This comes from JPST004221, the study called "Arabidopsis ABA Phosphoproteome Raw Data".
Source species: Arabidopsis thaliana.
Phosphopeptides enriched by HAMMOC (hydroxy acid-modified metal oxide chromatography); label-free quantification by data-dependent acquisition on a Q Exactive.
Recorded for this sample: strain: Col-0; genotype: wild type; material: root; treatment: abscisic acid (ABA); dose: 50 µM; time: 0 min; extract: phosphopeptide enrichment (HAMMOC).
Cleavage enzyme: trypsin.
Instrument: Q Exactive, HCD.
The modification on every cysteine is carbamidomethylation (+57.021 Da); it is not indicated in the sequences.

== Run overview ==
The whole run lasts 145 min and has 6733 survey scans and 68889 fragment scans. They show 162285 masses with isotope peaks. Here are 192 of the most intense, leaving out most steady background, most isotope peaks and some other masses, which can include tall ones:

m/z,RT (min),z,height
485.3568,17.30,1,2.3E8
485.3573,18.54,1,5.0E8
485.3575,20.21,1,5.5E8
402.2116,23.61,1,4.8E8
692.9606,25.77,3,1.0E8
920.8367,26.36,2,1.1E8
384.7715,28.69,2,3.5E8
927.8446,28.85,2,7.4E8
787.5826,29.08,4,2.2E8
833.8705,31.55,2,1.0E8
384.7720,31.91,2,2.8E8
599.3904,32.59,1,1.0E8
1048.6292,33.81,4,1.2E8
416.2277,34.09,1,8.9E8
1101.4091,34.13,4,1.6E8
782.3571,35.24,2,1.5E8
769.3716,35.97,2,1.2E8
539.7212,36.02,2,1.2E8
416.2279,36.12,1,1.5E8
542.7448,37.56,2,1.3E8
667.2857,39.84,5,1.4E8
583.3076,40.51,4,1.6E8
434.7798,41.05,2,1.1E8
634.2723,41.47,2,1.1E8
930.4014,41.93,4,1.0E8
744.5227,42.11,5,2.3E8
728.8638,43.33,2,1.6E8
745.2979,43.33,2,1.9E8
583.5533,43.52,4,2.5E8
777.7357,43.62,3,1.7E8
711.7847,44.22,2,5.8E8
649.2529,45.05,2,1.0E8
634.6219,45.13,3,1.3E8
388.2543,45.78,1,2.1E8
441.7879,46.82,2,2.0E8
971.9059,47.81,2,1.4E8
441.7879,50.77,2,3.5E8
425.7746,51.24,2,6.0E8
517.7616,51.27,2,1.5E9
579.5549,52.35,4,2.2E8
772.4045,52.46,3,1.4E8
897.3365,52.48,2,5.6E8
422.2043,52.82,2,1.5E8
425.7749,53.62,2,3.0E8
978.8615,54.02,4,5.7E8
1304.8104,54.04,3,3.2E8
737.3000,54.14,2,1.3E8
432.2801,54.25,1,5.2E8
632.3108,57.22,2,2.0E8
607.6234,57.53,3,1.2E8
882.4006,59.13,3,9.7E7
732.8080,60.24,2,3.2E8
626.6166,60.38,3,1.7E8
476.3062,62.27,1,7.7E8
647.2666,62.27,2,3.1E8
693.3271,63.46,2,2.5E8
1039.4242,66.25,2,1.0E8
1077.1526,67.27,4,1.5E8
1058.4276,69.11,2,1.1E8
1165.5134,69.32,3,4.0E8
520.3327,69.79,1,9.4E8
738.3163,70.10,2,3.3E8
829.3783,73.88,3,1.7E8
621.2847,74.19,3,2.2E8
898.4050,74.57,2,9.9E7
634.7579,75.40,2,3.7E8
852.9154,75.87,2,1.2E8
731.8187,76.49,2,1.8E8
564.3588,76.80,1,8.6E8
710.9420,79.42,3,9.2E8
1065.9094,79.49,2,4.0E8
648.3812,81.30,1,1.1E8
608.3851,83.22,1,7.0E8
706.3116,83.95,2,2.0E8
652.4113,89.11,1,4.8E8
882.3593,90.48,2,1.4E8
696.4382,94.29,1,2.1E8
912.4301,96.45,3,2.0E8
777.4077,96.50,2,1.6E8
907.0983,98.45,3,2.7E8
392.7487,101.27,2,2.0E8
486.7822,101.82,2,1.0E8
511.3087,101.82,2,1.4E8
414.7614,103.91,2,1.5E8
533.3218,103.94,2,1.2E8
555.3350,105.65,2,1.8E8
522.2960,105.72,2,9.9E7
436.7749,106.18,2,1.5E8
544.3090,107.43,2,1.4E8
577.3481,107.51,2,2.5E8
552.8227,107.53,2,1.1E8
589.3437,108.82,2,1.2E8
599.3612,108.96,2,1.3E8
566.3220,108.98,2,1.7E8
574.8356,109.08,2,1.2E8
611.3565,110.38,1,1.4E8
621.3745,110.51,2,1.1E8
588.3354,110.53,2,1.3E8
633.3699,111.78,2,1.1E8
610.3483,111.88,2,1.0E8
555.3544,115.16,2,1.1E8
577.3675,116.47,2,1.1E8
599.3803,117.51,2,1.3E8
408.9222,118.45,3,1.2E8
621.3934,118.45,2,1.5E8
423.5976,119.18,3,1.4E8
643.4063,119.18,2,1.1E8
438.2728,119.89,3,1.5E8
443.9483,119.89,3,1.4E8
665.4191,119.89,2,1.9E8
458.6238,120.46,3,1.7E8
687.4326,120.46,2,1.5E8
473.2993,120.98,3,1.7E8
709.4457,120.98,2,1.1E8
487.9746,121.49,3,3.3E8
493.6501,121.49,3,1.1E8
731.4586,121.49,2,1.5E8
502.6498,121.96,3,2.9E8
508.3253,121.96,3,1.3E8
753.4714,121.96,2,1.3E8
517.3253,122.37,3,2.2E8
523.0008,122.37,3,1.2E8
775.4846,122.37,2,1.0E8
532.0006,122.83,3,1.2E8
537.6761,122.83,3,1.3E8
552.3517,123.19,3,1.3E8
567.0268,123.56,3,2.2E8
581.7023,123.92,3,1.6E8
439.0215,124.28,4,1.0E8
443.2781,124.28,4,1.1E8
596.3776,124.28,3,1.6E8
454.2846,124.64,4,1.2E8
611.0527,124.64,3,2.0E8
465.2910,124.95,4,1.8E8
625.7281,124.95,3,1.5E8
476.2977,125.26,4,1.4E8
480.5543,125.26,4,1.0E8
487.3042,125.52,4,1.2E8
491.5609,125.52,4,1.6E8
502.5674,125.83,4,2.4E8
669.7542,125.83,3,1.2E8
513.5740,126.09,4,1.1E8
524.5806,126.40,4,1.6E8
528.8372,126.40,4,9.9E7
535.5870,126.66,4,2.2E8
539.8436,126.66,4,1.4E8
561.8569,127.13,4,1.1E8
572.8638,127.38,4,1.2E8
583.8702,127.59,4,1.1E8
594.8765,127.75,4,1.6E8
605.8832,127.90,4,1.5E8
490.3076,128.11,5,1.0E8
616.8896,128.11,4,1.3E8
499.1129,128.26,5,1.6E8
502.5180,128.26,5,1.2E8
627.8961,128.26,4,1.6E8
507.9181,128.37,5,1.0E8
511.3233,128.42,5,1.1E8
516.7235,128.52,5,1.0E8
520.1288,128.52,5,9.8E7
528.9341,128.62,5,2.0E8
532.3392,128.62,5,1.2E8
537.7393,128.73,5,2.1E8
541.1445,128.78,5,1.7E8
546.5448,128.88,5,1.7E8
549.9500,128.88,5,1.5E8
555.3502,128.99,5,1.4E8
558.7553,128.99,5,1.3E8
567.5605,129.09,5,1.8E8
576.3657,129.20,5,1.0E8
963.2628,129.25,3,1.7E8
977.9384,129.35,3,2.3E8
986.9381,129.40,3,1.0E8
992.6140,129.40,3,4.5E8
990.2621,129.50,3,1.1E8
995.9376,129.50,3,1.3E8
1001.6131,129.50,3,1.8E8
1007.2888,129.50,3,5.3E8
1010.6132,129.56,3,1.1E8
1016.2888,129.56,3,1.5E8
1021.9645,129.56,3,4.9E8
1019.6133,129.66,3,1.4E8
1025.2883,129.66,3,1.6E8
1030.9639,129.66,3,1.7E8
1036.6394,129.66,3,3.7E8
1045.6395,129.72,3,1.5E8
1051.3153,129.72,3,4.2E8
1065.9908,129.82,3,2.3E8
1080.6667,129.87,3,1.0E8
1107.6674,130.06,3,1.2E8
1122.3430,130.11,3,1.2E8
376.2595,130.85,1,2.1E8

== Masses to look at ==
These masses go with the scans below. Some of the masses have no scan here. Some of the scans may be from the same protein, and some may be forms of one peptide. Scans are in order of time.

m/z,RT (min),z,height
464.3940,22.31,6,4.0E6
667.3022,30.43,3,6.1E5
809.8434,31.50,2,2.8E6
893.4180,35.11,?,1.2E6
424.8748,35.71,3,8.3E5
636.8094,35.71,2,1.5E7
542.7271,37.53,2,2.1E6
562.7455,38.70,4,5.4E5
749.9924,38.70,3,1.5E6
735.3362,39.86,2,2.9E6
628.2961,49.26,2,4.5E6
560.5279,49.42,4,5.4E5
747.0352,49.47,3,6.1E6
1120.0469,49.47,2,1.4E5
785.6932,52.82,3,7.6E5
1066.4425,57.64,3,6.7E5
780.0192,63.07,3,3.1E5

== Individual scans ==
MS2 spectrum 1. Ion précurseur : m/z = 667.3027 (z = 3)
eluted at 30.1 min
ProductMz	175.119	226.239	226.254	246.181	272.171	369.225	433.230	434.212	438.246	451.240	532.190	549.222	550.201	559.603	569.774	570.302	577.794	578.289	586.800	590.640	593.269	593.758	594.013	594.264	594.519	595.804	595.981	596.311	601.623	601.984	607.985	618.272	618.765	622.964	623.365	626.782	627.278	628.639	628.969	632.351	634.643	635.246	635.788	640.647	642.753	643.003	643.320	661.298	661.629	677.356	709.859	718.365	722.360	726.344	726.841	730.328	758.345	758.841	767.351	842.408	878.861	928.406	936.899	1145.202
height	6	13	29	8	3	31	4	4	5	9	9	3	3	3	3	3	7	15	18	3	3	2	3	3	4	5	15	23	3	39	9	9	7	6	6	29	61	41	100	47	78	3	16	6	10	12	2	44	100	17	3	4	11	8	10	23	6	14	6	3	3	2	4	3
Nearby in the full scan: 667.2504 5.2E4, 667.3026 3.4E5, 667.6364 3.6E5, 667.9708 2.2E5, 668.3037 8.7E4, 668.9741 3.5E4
Candidate peptides:
1. QPRS[Phospho]PPRQQDPPS[Phospho]PPR - 90%
Identified fragments: 175.119 is y1 | 272.171 is y2 | 369.225 is y3 | 730.328 is y6 | 726.344 is y12^2 | 549.222 is b4 | 635.788 is b10^2 | 438.246 is y4-H3PO4 | 632.351 is y6-H3PO4 | 677.356 is y12-H3PO4^2 | 451.240 is b4-H3PO4 | 532.190 is b4-NH3 | 586.800 is b10-H3PO4^2 | 626.782 is b10-H2O^2 | 627.278 is b10-NH3^2 | 767.351 is b13-H3PO4^2 | 634.643 is parent-H3PO4^3 | 661.298 is parent-H2O^3 | 661.629 is parent-NH3^3 | 722.360 is internal PPRQQD | 726.841 is y12^2 isotope

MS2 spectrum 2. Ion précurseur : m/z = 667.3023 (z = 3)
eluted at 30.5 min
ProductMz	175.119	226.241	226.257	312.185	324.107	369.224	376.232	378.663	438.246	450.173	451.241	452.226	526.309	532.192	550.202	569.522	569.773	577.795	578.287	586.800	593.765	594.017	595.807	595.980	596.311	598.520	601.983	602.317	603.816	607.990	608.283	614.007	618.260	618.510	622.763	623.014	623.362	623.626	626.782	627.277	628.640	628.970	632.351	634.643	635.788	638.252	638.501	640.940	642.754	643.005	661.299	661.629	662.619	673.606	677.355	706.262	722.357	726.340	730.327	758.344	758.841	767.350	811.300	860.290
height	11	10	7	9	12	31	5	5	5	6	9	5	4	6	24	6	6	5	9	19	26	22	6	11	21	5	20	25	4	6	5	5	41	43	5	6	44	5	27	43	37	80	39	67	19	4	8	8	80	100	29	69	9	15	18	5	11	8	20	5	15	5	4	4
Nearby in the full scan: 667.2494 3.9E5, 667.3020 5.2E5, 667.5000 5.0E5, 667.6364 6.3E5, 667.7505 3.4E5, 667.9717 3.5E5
Same precursor as scan 1 and at about the same time. Recurring here: that scan's b10^2, y1, y3, y6 and y12^2.
Candidate peptides:
1. QPRS[Phospho]PPRQQDPPS[Phospho]PPR - 90%
Identified fragments: 175.119 is y1 | 369.224 is y3 | 730.327 is y6 | 726.340 is y12^2 | 635.788 is b10^2 | 438.246 is y4-H3PO4 | 632.351 is y6-H3PO4 | 677.355 is y12-H3PO4^2 | 451.241 is b4-H3PO4 | 532.192 is b4-NH3 | 586.800 is b10-H3PO4^2 | 626.782 is b10-H2O^2 | 627.277 is b10-NH3^2 | 767.350 is b13-H3PO4^2 | 634.643 is parent-H3PO4^3 | 661.299 is parent-H2O^3 | 661.629 is parent-NH3^3 | 722.357 is internal PPRQQD

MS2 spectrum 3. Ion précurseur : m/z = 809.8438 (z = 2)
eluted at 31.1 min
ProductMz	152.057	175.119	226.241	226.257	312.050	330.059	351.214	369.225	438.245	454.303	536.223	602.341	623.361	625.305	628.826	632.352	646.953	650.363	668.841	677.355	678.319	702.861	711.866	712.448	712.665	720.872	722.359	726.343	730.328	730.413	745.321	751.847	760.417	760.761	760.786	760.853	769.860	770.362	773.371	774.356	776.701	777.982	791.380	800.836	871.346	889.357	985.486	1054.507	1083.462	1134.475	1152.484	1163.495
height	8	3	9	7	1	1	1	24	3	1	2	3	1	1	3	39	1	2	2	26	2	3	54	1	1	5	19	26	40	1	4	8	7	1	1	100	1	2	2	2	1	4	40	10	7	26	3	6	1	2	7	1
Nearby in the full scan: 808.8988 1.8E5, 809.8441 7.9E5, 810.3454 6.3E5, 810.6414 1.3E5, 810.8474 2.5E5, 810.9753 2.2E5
Against scan 2, the neutral mass is about 381.21 Da lighter. Recurring here: that scan's y1, y3, y6 and y12^2.
Candidate peptides:
1. S[Phospho]PPRQQDPPS[Phospho]PPR - 99%
Identified fragments: 175.119 is y1 | 369.225 is y3 | 536.223 is y4 | 730.328 is y6 | 726.343 is y12^2 | 889.357 is b7 | 1083.462 is b9 | 351.214 is y3-H2O | 438.245 is y4-H3PO4 | 632.352 is y6-H3PO4 | 628.826 is y11-H3PO4^2 | 677.355 is y12-H3PO4^2 | 791.380 is b7-H3PO4 | 871.346 is b7-H2O | 985.486 is b9-H3PO4 | 1152.484 is b10-H3PO4 | 760.853 is parent-H3PO4^2 | 800.836 is parent-H2O^2 | 625.305 is internal PRQQD | 722.359 is internal PPRQQD

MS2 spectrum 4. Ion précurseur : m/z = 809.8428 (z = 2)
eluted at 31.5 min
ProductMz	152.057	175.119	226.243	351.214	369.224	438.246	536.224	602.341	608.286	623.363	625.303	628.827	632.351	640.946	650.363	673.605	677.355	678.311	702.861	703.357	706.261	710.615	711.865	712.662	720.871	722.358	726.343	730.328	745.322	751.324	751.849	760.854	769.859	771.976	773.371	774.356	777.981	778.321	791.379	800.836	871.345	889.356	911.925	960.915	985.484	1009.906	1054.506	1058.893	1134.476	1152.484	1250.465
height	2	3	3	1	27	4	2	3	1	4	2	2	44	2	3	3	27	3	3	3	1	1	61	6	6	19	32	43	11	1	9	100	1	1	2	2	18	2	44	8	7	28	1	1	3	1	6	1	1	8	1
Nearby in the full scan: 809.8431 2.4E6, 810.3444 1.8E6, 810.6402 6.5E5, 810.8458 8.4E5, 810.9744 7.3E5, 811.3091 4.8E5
The same precursor as scan 3 and at about the same time. The peaks in common include that scan's b7, y1, y3, y4, y6 and y12^2.
Candidate peptides:
1. S[Phospho]PPRQQDPPS[Phospho]PPR - 99%
Identified fragments: 175.119 is y1 | 369.224 is y3 | 536.224 is y4 | 730.328 is y6 | 726.343 is y12^2 | 889.356 is b7 | 1250.465 is b10 | 351.214 is y3-H2O | 438.246 is y4-H3PO4 | 632.351 is y6-H3PO4 | 628.827 is y11-H3PO4^2 | 677.355 is y12-H3PO4^2 | 791.379 is b7-H3PO4 | 871.345 is b7-H2O | 985.484 is b9-H3PO4 | 1152.484 is b10-H3PO4 | 760.854 is parent-H3PO4^2 | 800.836 is parent-H2O^2 | 625.303 is internal PRQQD | 722.358 is internal PPRQQD

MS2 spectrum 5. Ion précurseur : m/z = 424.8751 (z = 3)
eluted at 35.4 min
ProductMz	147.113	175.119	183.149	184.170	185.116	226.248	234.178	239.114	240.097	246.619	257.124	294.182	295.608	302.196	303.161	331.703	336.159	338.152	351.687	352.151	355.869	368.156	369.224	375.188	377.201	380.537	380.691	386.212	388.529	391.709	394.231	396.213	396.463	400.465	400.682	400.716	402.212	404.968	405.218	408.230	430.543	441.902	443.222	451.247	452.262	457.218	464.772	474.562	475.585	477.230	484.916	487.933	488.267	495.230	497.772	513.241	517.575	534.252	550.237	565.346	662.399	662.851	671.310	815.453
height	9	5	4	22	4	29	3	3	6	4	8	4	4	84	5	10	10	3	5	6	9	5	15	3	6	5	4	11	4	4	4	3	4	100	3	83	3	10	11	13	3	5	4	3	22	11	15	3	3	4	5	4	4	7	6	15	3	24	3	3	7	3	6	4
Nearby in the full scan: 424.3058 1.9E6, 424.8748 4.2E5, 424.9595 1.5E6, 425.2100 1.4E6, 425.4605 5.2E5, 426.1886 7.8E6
Candidate peptides:
1. QQQQPLT[Phospho]PPR - 99%
Identified fragments: 175.119 is y1 | 369.224 is y3 | 185.116 is y3^2 | 550.237 is y4 | 380.691 is y6^2 | 257.124 is b2 | 513.241 is b4 | 452.262 is y4-H3PO4 | 565.346 is y5-H3PO4 | 662.399 is y6-H3PO4 | 331.703 is y6-H3PO4^2 | 239.114 is b2-H2O | 240.097 is b2-NH3 | 368.156 is b3-NH3 | 495.230 is b4-H2O

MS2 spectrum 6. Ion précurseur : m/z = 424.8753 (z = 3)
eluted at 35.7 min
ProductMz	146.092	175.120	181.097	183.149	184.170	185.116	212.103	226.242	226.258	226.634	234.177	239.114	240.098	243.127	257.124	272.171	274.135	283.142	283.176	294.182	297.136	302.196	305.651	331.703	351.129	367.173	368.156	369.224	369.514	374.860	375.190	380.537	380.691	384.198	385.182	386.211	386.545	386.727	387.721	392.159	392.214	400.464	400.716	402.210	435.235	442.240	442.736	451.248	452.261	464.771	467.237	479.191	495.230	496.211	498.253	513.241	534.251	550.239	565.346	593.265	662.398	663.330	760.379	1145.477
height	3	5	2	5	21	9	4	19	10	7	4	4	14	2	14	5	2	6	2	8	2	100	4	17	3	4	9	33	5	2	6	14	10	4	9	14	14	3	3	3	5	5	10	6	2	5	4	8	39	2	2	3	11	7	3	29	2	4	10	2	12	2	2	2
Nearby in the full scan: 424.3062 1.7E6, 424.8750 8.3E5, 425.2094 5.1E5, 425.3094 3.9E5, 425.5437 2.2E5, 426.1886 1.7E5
The same precursor as scan 5 and at about the same time. The peaks in common include that scan's b2, b4, y1, y3, y3^2, y4 and y6^2.
Candidate peptides:
1. QQQQPLT[Phospho]PPR - 99%
Identified fragments: 175.120 is y1 | 272.171 is y2 | 369.224 is y3 | 185.116 is y3^2 | 550.239 is y4 | 760.379 is y6 | 380.691 is y6^2 | 257.124 is b2 | 385.182 is b3 | 513.241 is b4 | 452.261 is y4-H3PO4 | 226.634 is y4-H3PO4^2 | 565.346 is y5-H3PO4 | 283.176 is y5-H3PO4^2 | 662.398 is y6-H3PO4 | 331.703 is y6-H3PO4^2 | 239.114 is b2-H2O | 240.098 is b2-NH3 | 367.173 is b3-H2O | 368.156 is b3-NH3 | 495.230 is b4-H2O | 496.211 is b4-NH3 | 593.265 is b5-NH3 | 392.214 is parent-H3PO4^3 | 392.159 is internal PLT[Phospho]

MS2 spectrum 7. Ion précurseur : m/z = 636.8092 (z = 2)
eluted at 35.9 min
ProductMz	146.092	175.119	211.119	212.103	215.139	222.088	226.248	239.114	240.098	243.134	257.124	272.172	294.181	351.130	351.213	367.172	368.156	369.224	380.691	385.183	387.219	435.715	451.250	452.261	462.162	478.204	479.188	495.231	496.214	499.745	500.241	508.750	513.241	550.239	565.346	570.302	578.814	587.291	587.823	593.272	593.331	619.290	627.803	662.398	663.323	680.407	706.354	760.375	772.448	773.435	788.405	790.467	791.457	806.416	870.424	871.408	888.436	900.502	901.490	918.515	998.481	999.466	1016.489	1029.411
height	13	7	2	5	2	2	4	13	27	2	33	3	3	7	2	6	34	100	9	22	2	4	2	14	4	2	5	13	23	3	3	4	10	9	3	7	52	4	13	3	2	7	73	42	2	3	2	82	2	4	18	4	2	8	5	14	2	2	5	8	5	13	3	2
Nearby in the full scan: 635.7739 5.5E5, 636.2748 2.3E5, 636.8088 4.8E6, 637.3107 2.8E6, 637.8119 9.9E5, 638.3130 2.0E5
The same neutral mass as scan 6, at another charge and at about the same time. Recurring here: that scan's b3, b4, y1, y2, y3, y4, y6 and y6^2.
Candidate peptides:
1. QQQQPLT[Phospho]PPR - 99%
Identified fragments: 175.119 is y1 | 272.172 is y2 | 369.224 is y3 | 550.239 is y4 | 663.323 is y5 | 760.375 is y6 | 380.691 is y6^2 | 888.436 is y7 | 1016.489 is y8 | 508.750 is y8^2 | 257.124 is b2 | 385.183 is b3 | 513.241 is b4 | 351.213 is y3-H2O | 452.261 is y4-H3PO4 | 565.346 is y5-H3PO4 | 662.398 is y6-H3PO4 | 870.424 is y7-H2O | 871.408 is y7-NH3 | 435.715 is y7-H2O^2 | 918.515 is y8-H3PO4 | 998.481 is y8-H2O | 999.466 is y8-NH3 | 499.745 is y8-H2O^2 | 500.241 is y8-NH3^2 | 239.114 is b2-H2O | 240.098 is b2-NH3 | 367.172 is b3-H2O | 368.156 is b3-NH3 | 495.231 is b4-H2O | 496.214 is b4-NH3 | 593.272 is b5-NH3 | 706.354 is b6-NH3 | 806.416 is b7-H3PO4 | 587.823 is parent-H3PO4^2 | 627.803 is parent-H2O^2

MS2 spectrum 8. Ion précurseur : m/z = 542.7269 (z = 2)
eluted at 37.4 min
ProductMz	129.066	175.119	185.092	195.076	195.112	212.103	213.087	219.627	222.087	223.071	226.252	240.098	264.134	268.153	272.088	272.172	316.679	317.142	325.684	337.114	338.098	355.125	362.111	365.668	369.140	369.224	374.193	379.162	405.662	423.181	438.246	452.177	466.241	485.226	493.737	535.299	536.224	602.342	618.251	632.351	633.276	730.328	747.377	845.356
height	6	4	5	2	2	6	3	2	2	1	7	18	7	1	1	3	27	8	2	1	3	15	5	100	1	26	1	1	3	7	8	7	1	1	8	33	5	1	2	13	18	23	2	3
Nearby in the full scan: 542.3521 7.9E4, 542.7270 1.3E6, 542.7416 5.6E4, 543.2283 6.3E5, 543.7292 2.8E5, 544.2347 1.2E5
Relative to scan 4, this peptide measures about 534.23 Da lighter. The peaks in common include scan 4's y1, y3, y4 and y6. Shifted by that mass: scan 4's b7 to 355.125 (b3 here).
Candidate peptides:
1. [Gln->pyro-Glu]-QQDPPS[Phospho]PPR - 99%
Identified fragments: 175.119 is y1 | 272.172 is y2 | 369.224 is y3 | 536.224 is y4 | 633.276 is y5 | 317.142 is y5^2 | 730.328 is y6 | 365.668 is y6^2 | 845.356 is y7 | 423.181 is y7^2 | 240.098 is b2 | 355.125 is b3 | 452.177 is b4 | 438.246 is y4-H3PO4 | 219.627 is y4-H3PO4^2 | 535.299 is y5-H3PO4 | 268.153 is y5-H3PO4^2 | 632.351 is y6-H3PO4 | 316.679 is y6-H3PO4^2 | 747.377 is y7-H3PO4 | 374.193 is y7-H3PO4^2 | 222.087 is b2-H2O | 223.071 is b2-NH3 | 337.114 is b3-H2O | 338.098 is b3-NH3 | 618.251 is b6-H3PO4 | 212.103 is a2 | 493.737 is parent-H3PO4^2 | 185.092 is internal DP-CO | 195.112 is internal PP | 213.087 is internal DP | 362.111 is internal PPS[Phospho]

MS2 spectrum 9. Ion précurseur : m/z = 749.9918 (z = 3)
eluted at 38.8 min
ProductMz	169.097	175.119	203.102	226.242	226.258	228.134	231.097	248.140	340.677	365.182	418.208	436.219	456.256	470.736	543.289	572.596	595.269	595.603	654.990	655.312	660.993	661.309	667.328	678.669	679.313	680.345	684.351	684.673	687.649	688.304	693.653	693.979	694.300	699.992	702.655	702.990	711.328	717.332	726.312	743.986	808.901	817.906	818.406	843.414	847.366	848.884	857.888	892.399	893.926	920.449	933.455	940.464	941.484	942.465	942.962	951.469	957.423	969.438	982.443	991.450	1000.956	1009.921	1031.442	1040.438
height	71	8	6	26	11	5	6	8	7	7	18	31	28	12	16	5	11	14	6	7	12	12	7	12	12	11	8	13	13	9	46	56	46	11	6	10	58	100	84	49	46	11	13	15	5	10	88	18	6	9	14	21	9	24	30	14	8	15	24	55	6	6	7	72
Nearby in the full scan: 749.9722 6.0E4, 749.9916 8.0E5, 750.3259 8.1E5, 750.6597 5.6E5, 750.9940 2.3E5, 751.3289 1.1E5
Candidate peptides:
1. APPTS[Phospho]PPQERS[Phospho]PYHSPPSR - 99%
Identified fragments: 175.119 is y1 | 456.256 is y4 | 543.289 is y5 | 680.345 is y6 | 340.677 is y6^2 | 843.414 is y7 | 940.464 is y8 | 470.736 is y8^2 | 857.888 is y14^2 | 1040.438 is y17^2 | 726.312 is y18^3 | 169.097 is b2 | 808.901 is y14-H3PO4^2 | 848.884 is y14-H2O^2 | 892.399 is y15-H3PO4^2 | 991.450 is y17-H3PO4^2 | 1031.442 is y17-H2O^2 | 248.140 is b3-H2O | 436.219 is b5-H3PO4 | 717.332 is parent-H3PO4^3 | 743.986 is parent-H2O^3

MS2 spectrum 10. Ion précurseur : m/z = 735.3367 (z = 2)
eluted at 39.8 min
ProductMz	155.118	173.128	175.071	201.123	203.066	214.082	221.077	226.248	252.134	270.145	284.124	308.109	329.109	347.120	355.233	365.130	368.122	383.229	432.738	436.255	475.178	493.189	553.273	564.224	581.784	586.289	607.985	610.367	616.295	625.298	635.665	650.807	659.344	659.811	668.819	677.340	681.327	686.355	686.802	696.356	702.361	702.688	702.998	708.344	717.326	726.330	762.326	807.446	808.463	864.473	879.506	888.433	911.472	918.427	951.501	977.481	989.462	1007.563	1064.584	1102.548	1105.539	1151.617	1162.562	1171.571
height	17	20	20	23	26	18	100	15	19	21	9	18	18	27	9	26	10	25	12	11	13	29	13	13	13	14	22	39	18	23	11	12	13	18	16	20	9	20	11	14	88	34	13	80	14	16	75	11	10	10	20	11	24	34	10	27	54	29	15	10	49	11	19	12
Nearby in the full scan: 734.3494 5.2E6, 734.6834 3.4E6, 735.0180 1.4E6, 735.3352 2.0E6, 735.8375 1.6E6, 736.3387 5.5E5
Candidate peptides:
1. LSS[Phospho]IARPTAQGSSD - 98%
Identified fragments: 221.077 is y2 | 308.109 is y3 | 365.130 is y4 | 493.189 is y5 | 564.224 is y6 | 762.326 is y8 | 918.427 is y9 | 989.462 is y10 | 1102.548 is y11 | 201.123 is b2 | 368.122 is b3 | 708.344 is b6 | 977.481 is b9 | 1105.539 is b10 | 553.273 is b10^2 | 1162.562 is b11 | 581.784 is b11^2 | 625.298 is b12^2 | 668.819 is b13^2 | 203.066 is y2-H2O | 347.120 is y4-H2O | 475.178 is y5-H2O | 1171.571 is y12-H3PO4 | 586.289 is y12-H3PO4^2 | 270.145 is b3-H3PO4 | 383.229 is b4-H3PO4 | 610.367 is b6-H3PO4 | 808.463 is b8-H3PO4 | 888.433 is b8-H2O | 879.506 is b9-H3PO4 | 1007.563 is b10-H3PO4 | 1064.584 is b11-H3PO4 | 1151.617 is b12-H3PO4 | 616.295 is b12-H2O^2 | 659.811 is b13-H2O^2 | 173.128 is a2 | 726.330 is parent-H2O^2 | 175.071 is internal SS

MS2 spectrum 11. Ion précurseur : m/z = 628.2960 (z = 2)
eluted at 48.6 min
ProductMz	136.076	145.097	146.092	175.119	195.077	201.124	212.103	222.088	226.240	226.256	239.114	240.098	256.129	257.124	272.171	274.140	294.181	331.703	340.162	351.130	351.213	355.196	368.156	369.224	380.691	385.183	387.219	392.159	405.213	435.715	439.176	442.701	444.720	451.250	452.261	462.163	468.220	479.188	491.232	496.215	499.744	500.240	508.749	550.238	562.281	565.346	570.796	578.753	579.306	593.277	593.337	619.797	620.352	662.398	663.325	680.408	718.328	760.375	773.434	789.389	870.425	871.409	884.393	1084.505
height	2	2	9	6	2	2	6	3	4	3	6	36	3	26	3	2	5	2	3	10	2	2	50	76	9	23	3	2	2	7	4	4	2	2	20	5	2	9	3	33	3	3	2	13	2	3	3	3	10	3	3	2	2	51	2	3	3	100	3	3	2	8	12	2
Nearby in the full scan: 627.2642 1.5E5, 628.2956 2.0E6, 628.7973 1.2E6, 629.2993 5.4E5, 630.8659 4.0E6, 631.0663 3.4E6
Compared with scan 5, this peptide measures about 17.03 Da lighter. Recurring here: that scan's y1, y3, y4 and y6^2. Moved by the same mass: that scan's b2 to 240.098, b4 to 496.215.
Candidate peptides:
1. [Gln->pyro-Glu]-QQQQPLT[Phospho]PPR - 99%
Identified fragments: 175.119 is y1 | 272.171 is y2 | 369.224 is y3 | 550.238 is y4 | 663.325 is y5 | 760.375 is y6 | 380.691 is y6^2 | 444.720 is y7^2 | 508.749 is y8^2 | 240.098 is b2 | 368.156 is b3 | 496.215 is b4 | 351.213 is y3-H2O | 452.261 is y4-H3PO4 | 565.346 is y5-H3PO4 | 662.398 is y6-H3PO4 | 331.703 is y6-H3PO4^2 | 870.425 is y7-H2O | 871.409 is y7-NH3 | 435.715 is y7-H2O^2 | 499.744 is y8-H2O^2 | 500.240 is y8-NH3^2 | 222.088 is b2-H2O | 351.130 is b3-NH3 | 479.188 is b4-NH3 | 789.389 is b7-H3PO4 | 212.103 is a2 | 340.162 is a3 | 468.220 is a4 | 579.306 is parent-H3PO4^2 | 257.124 is internal QQ | 385.183 is internal QQQ | 392.159 is internal PLT[Phospho]

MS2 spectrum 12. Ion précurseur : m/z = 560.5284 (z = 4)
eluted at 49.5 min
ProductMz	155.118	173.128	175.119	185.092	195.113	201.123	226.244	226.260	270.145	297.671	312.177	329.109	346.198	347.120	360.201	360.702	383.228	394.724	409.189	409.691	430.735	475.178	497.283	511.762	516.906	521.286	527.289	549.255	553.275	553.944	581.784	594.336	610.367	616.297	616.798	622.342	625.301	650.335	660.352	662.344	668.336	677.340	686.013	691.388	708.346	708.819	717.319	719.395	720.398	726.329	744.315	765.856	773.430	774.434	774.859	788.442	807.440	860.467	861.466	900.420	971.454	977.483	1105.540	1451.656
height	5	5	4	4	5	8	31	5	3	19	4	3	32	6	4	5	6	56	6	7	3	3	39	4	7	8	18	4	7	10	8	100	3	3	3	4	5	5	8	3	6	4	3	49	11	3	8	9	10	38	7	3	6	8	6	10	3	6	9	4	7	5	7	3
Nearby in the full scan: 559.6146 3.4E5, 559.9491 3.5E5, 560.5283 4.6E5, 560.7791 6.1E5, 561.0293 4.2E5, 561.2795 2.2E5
Against scan 10, the neutral mass is about 769.43 Da heavier. Shared peaks include that scan's b2, b6, b9, b10, b10^2, b11^2 and b12^2.
Candidate peptides:
1. LSS[Phospho]IARPTAQGSSDPPPPQPR - 90%
2. LS[Phospho]SIARPTAQGSSDPPPPQPR - 10%
Identified fragments under the best match: 175.119 is y1 | 497.283 is y4 | 594.336 is y5 | 297.671 is y5^2 | 691.388 is y6 | 346.198 is y6^2 | 788.442 is y7 | 394.724 is y7^2 | 201.123 is b2 | 708.346 is b6 | 977.483 is b9 | 1105.540 is b10 | 553.275 is b10^2 | 581.784 is b11^2 | 625.301 is b12^2 | 1451.656 is b14 | 726.329 is b14^2 | 774.859 is b15^2 | 270.145 is b3-H3PO4 | 383.228 is b4-H3PO4 | 610.367 is b6-H3PO4 | 616.297 is b12-H2O^2 | 677.340 is b14-H3PO4^2 | 717.319 is b14-H2O^2 | 765.856 is b15-H2O^2 | 173.128 is a2 | 195.113 is internal PP | 347.120 is internal GSSD | 616.798 is b12-H2O^2 isotope

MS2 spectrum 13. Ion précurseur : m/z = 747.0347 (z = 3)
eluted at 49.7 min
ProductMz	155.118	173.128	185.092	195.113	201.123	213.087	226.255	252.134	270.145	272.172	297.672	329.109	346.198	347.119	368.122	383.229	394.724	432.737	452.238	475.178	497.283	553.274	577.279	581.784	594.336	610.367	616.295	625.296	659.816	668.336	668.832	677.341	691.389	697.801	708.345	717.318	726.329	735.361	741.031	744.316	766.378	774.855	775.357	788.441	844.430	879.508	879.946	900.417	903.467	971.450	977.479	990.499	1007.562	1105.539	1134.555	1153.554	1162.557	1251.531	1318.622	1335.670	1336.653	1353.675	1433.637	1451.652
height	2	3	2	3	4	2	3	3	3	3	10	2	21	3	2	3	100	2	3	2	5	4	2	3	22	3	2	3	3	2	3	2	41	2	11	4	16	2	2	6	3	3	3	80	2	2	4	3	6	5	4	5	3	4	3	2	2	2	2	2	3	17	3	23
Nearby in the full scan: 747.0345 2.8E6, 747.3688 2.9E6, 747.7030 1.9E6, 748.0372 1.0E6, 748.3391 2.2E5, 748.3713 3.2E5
Same neutral mass as scan 12, at another charge and at about the same time. Recurring here: that scan's b15^2, y4, y5, y5^2, y6, y6^2, y7 and y7^2.
Candidate peptides:
1. LSS[Phospho]IARPTAQGSSDPPPPQPR - 95%
Identified fragments: 272.172 is y2 | 497.283 is y4 | 594.336 is y5 | 297.672 is y5^2 | 691.389 is y6 | 346.198 is y6^2 | 788.441 is y7 | 394.724 is y7^2 | 903.467 is y8 | 452.238 is y8^2 | 990.499 is y9 | 1134.555 is y11 | 766.378 is y15^2 | 844.430 is y16^2 | 879.946 is y17^2 | 201.123 is b2 | 368.122 is b3 | 708.345 is b6 | 977.479 is b9 | 1105.539 is b10 | 553.274 is b10^2 | 1162.557 is b11 | 581.784 is b11^2 | 625.296 is b12^2 | 1451.652 is b14 | 726.329 is b14^2 | 774.855 is b15^2 | 270.145 is b3-H3PO4 | 383.229 is b4-H3PO4 | 610.367 is b6-H3PO4 | 879.508 is b9-H3PO4 | 1007.562 is b10-H3PO4 | 616.295 is b12-H2O^2 | 1318.622 is b13-H2O | 659.816 is b13-H2O^2 | 1353.675 is b14-H3PO4 | 1433.637 is b14-H2O | 677.341 is b14-H3PO4^2 | 717.318 is b14-H2O^2 | 173.128 is a2 | 741.031 is parent-H2O^3 | 185.092 is internal DP-CO | 195.113 is internal PP | 213.087 is internal DP | 347.119 is internal GSSD | 775.357 is b15^2 isotope

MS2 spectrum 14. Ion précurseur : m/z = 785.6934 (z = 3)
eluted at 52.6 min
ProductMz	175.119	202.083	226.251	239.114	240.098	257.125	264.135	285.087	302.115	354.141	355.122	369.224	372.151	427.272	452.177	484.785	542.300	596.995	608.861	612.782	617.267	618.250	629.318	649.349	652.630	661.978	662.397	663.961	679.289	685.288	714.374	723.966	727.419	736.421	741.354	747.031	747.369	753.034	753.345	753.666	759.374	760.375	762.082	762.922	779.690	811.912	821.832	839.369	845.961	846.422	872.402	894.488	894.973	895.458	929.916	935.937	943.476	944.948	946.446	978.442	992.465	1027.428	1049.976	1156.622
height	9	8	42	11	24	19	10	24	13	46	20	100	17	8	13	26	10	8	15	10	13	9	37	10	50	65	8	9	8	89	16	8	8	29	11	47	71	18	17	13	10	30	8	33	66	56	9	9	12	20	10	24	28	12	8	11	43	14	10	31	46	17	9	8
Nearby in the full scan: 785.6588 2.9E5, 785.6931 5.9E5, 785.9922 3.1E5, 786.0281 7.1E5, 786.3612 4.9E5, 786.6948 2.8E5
Relative to scan 6, the neutral mass is about 1082.45 Da heavier. Shared peaks include that scan's b2, y1, y3 and y6.
Candidate peptides:
1. QQDPPS[Phospho]PPRQQQQPLT[Phospho]PPR - 90%
Identified fragments: 175.119 is y1 | 369.224 is y3 | 760.375 is y6 | 811.912 is y13^2 | 992.465 is y16^2 | 661.978 is y16^3 | 1049.976 is y17^2 | 257.125 is b2 | 372.151 is b3 | 662.397 is y6-H3PO4 | 762.922 is y13-H3PO4^2 | 846.422 is y14-H3PO4^2 | 943.476 is y16-H3PO4^2 | 239.114 is b2-H2O | 240.098 is b2-NH3 | 354.141 is b3-H2O | 355.122 is b3-NH3 | 452.177 is b4-NH3 | 753.034 is parent-H3PO4^3 | 779.690 is parent-H2O^3

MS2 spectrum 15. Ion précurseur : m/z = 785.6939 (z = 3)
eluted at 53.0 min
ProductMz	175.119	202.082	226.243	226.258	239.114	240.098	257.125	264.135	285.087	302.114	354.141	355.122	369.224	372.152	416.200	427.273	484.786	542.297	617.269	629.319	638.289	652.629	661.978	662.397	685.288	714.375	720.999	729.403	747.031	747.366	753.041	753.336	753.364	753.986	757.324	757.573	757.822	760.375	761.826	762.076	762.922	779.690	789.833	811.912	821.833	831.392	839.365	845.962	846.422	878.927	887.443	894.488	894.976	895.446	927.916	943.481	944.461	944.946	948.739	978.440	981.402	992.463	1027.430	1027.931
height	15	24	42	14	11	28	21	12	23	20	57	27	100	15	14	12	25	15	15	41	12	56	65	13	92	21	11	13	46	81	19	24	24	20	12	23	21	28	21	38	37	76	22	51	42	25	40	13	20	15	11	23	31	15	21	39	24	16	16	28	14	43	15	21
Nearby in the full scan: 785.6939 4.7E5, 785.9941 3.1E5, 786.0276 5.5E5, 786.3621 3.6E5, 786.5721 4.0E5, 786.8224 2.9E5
The same precursor as scan 14 and at about the same time. Shared peaks include that scan's b2, b3, y1, y3, y6, y13^2, y16^2 and y16^3.
Candidate peptides:
1. QQDPPS[Phospho]PPRQQQQPLT[Phospho]PPR - 90%
Identified fragments: 175.119 is y1 | 369.224 is y3 | 760.375 is y6 | 811.912 is y13^2 | 992.463 is y16^2 | 661.978 is y16^3 | 257.125 is b2 | 372.152 is b3 | 662.397 is y6-H3PO4 | 762.922 is y13-H3PO4^2 | 846.422 is y14-H3PO4^2 | 943.481 is y16-H3PO4^2 | 239.114 is b2-H2O | 240.098 is b2-NH3 | 354.141 is b3-H2O | 355.122 is b3-NH3 | 789.833 is b13-NH3^2 | 944.946 is b16-H3PO4^2 | 753.041 is parent-H3PO4^3 | 779.690 is parent-H2O^3

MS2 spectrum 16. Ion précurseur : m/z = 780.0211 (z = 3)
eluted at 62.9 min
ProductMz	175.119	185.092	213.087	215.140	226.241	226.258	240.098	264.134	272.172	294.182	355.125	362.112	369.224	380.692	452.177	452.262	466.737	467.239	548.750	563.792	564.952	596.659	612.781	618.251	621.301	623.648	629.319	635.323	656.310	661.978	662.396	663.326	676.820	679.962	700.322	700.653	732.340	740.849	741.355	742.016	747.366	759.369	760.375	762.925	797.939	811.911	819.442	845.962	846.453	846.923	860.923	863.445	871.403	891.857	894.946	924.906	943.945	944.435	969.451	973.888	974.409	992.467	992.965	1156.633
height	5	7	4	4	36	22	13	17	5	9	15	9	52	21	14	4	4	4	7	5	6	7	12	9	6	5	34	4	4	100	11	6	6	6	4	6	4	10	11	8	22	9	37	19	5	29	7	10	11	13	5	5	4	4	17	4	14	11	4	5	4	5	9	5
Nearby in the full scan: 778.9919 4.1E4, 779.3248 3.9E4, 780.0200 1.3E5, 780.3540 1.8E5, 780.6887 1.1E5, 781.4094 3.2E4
Compared with scan 14, the neutral mass is about 17.02 Da lighter. Shared peaks include that scan's y1, y3, y6, y13^2, y16^2 and y16^3. Shifted by that mass: scan 14's b3 to 355.125.
Candidate peptides:
1. [Gln->pyro-Glu]-QQDPPS[Phospho]PPRQQQQPLT[Phospho]PPR - 99%
Identified fragments: 175.119 is y1 | 272.172 is y2 | 369.224 is y3 | 663.326 is y5 | 760.375 is y6 | 380.692 is y6^2 | 811.911 is y13^2 | 943.945 is y15^2 | 992.467 is y16^2 | 661.978 is y16^3 | 700.322 is y17^3 | 240.098 is b2 | 355.125 is b3 | 452.177 is b4 | 452.262 is y4-H3PO4 | 662.396 is y6-H3PO4 | 871.403 is y7-NH3 | 762.925 is y13-H3PO4^2 | 894.946 is y15-H3PO4^2 | 618.251 is b6-H3PO4 | 676.820 is b12-H3PO4^2 | 740.849 is b13-H3PO4^2 | 747.366 is parent-H3PO4^3 | 185.092 is internal DP-CO | 213.087 is internal DP | 362.112 is internal PPS[Phospho] | 700.653 is y17^3 isotope | 741.355 is b13-H3PO4^2 isotope | 992.965 is y16^2 isotope

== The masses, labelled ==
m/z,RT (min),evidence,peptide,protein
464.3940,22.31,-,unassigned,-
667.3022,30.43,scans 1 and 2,QPRS[Phospho]PPRQQDPPS[Phospho]PPR,Putative extensin (Q9ZNU3)
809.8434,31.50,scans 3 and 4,S[Phospho]PPRQQDPPS[Phospho]PPR,Putative extensin (Q9ZNU3)
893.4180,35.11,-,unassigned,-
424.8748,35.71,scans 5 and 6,QQQQPLT[Phospho]PPR,Putative extensin (Q9ZNU3)
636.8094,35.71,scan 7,QQQQPLT[Phospho]PPR,Putative extensin (Q9ZNU3)
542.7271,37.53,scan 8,[Gln->pyro-Glu]-QQDPPS[Phospho]PPR,Putative extensin (Q9ZNU3)
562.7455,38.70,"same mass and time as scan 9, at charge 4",APPTS[Phospho]PPQERS[Phospho]PYHSPPSR,Putative extensin (Q9ZNU3)
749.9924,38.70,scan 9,APPTS[Phospho]PPQERS[Phospho]PYHSPPSR,Putative extensin (Q9ZNU3)
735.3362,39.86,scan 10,LSS[Phospho]IARPTAQGSSD,Putative extensin (Q9ZNU3)
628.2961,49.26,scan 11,[Gln->pyro-Glu]-QQQQPLT[Phospho]PPR,Putative extensin (Q9ZNU3)
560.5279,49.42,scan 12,LSS[Phospho]IARPTAQGSSDPPPPQPR (site uncertain),Putative extensin (Q9ZNU3)
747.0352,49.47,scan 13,LSS[Phospho]IARPTAQGSSDPPPPQPR,Putative extensin (Q9ZNU3)
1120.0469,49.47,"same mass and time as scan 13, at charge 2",LSS[Phospho]IARPTAQGSSDPPPPQPR,Putative extensin (Q9ZNU3)
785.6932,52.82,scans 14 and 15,QQDPPS[Phospho]PPRQQQQPLT[Phospho]PPR,Putative extensin (Q9ZNU3)
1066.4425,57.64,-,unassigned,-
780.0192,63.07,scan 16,[Gln->pyro-Glu]-QQDPPS[Phospho]PPRQQQQPLT[Phospho]PPR,Putative extensin (Q9ZNU3)

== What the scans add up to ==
- Scans 1, 2, 3, 4, 5, 6, 7, 8, 9, 10, 11, 12, 13, 14, 15 and 16: 8 peptides of Putative extensin (At2g46630, Q9ZNU3). These scans cover residues 10-30, 53-78 and 81-99 of its 394 residues.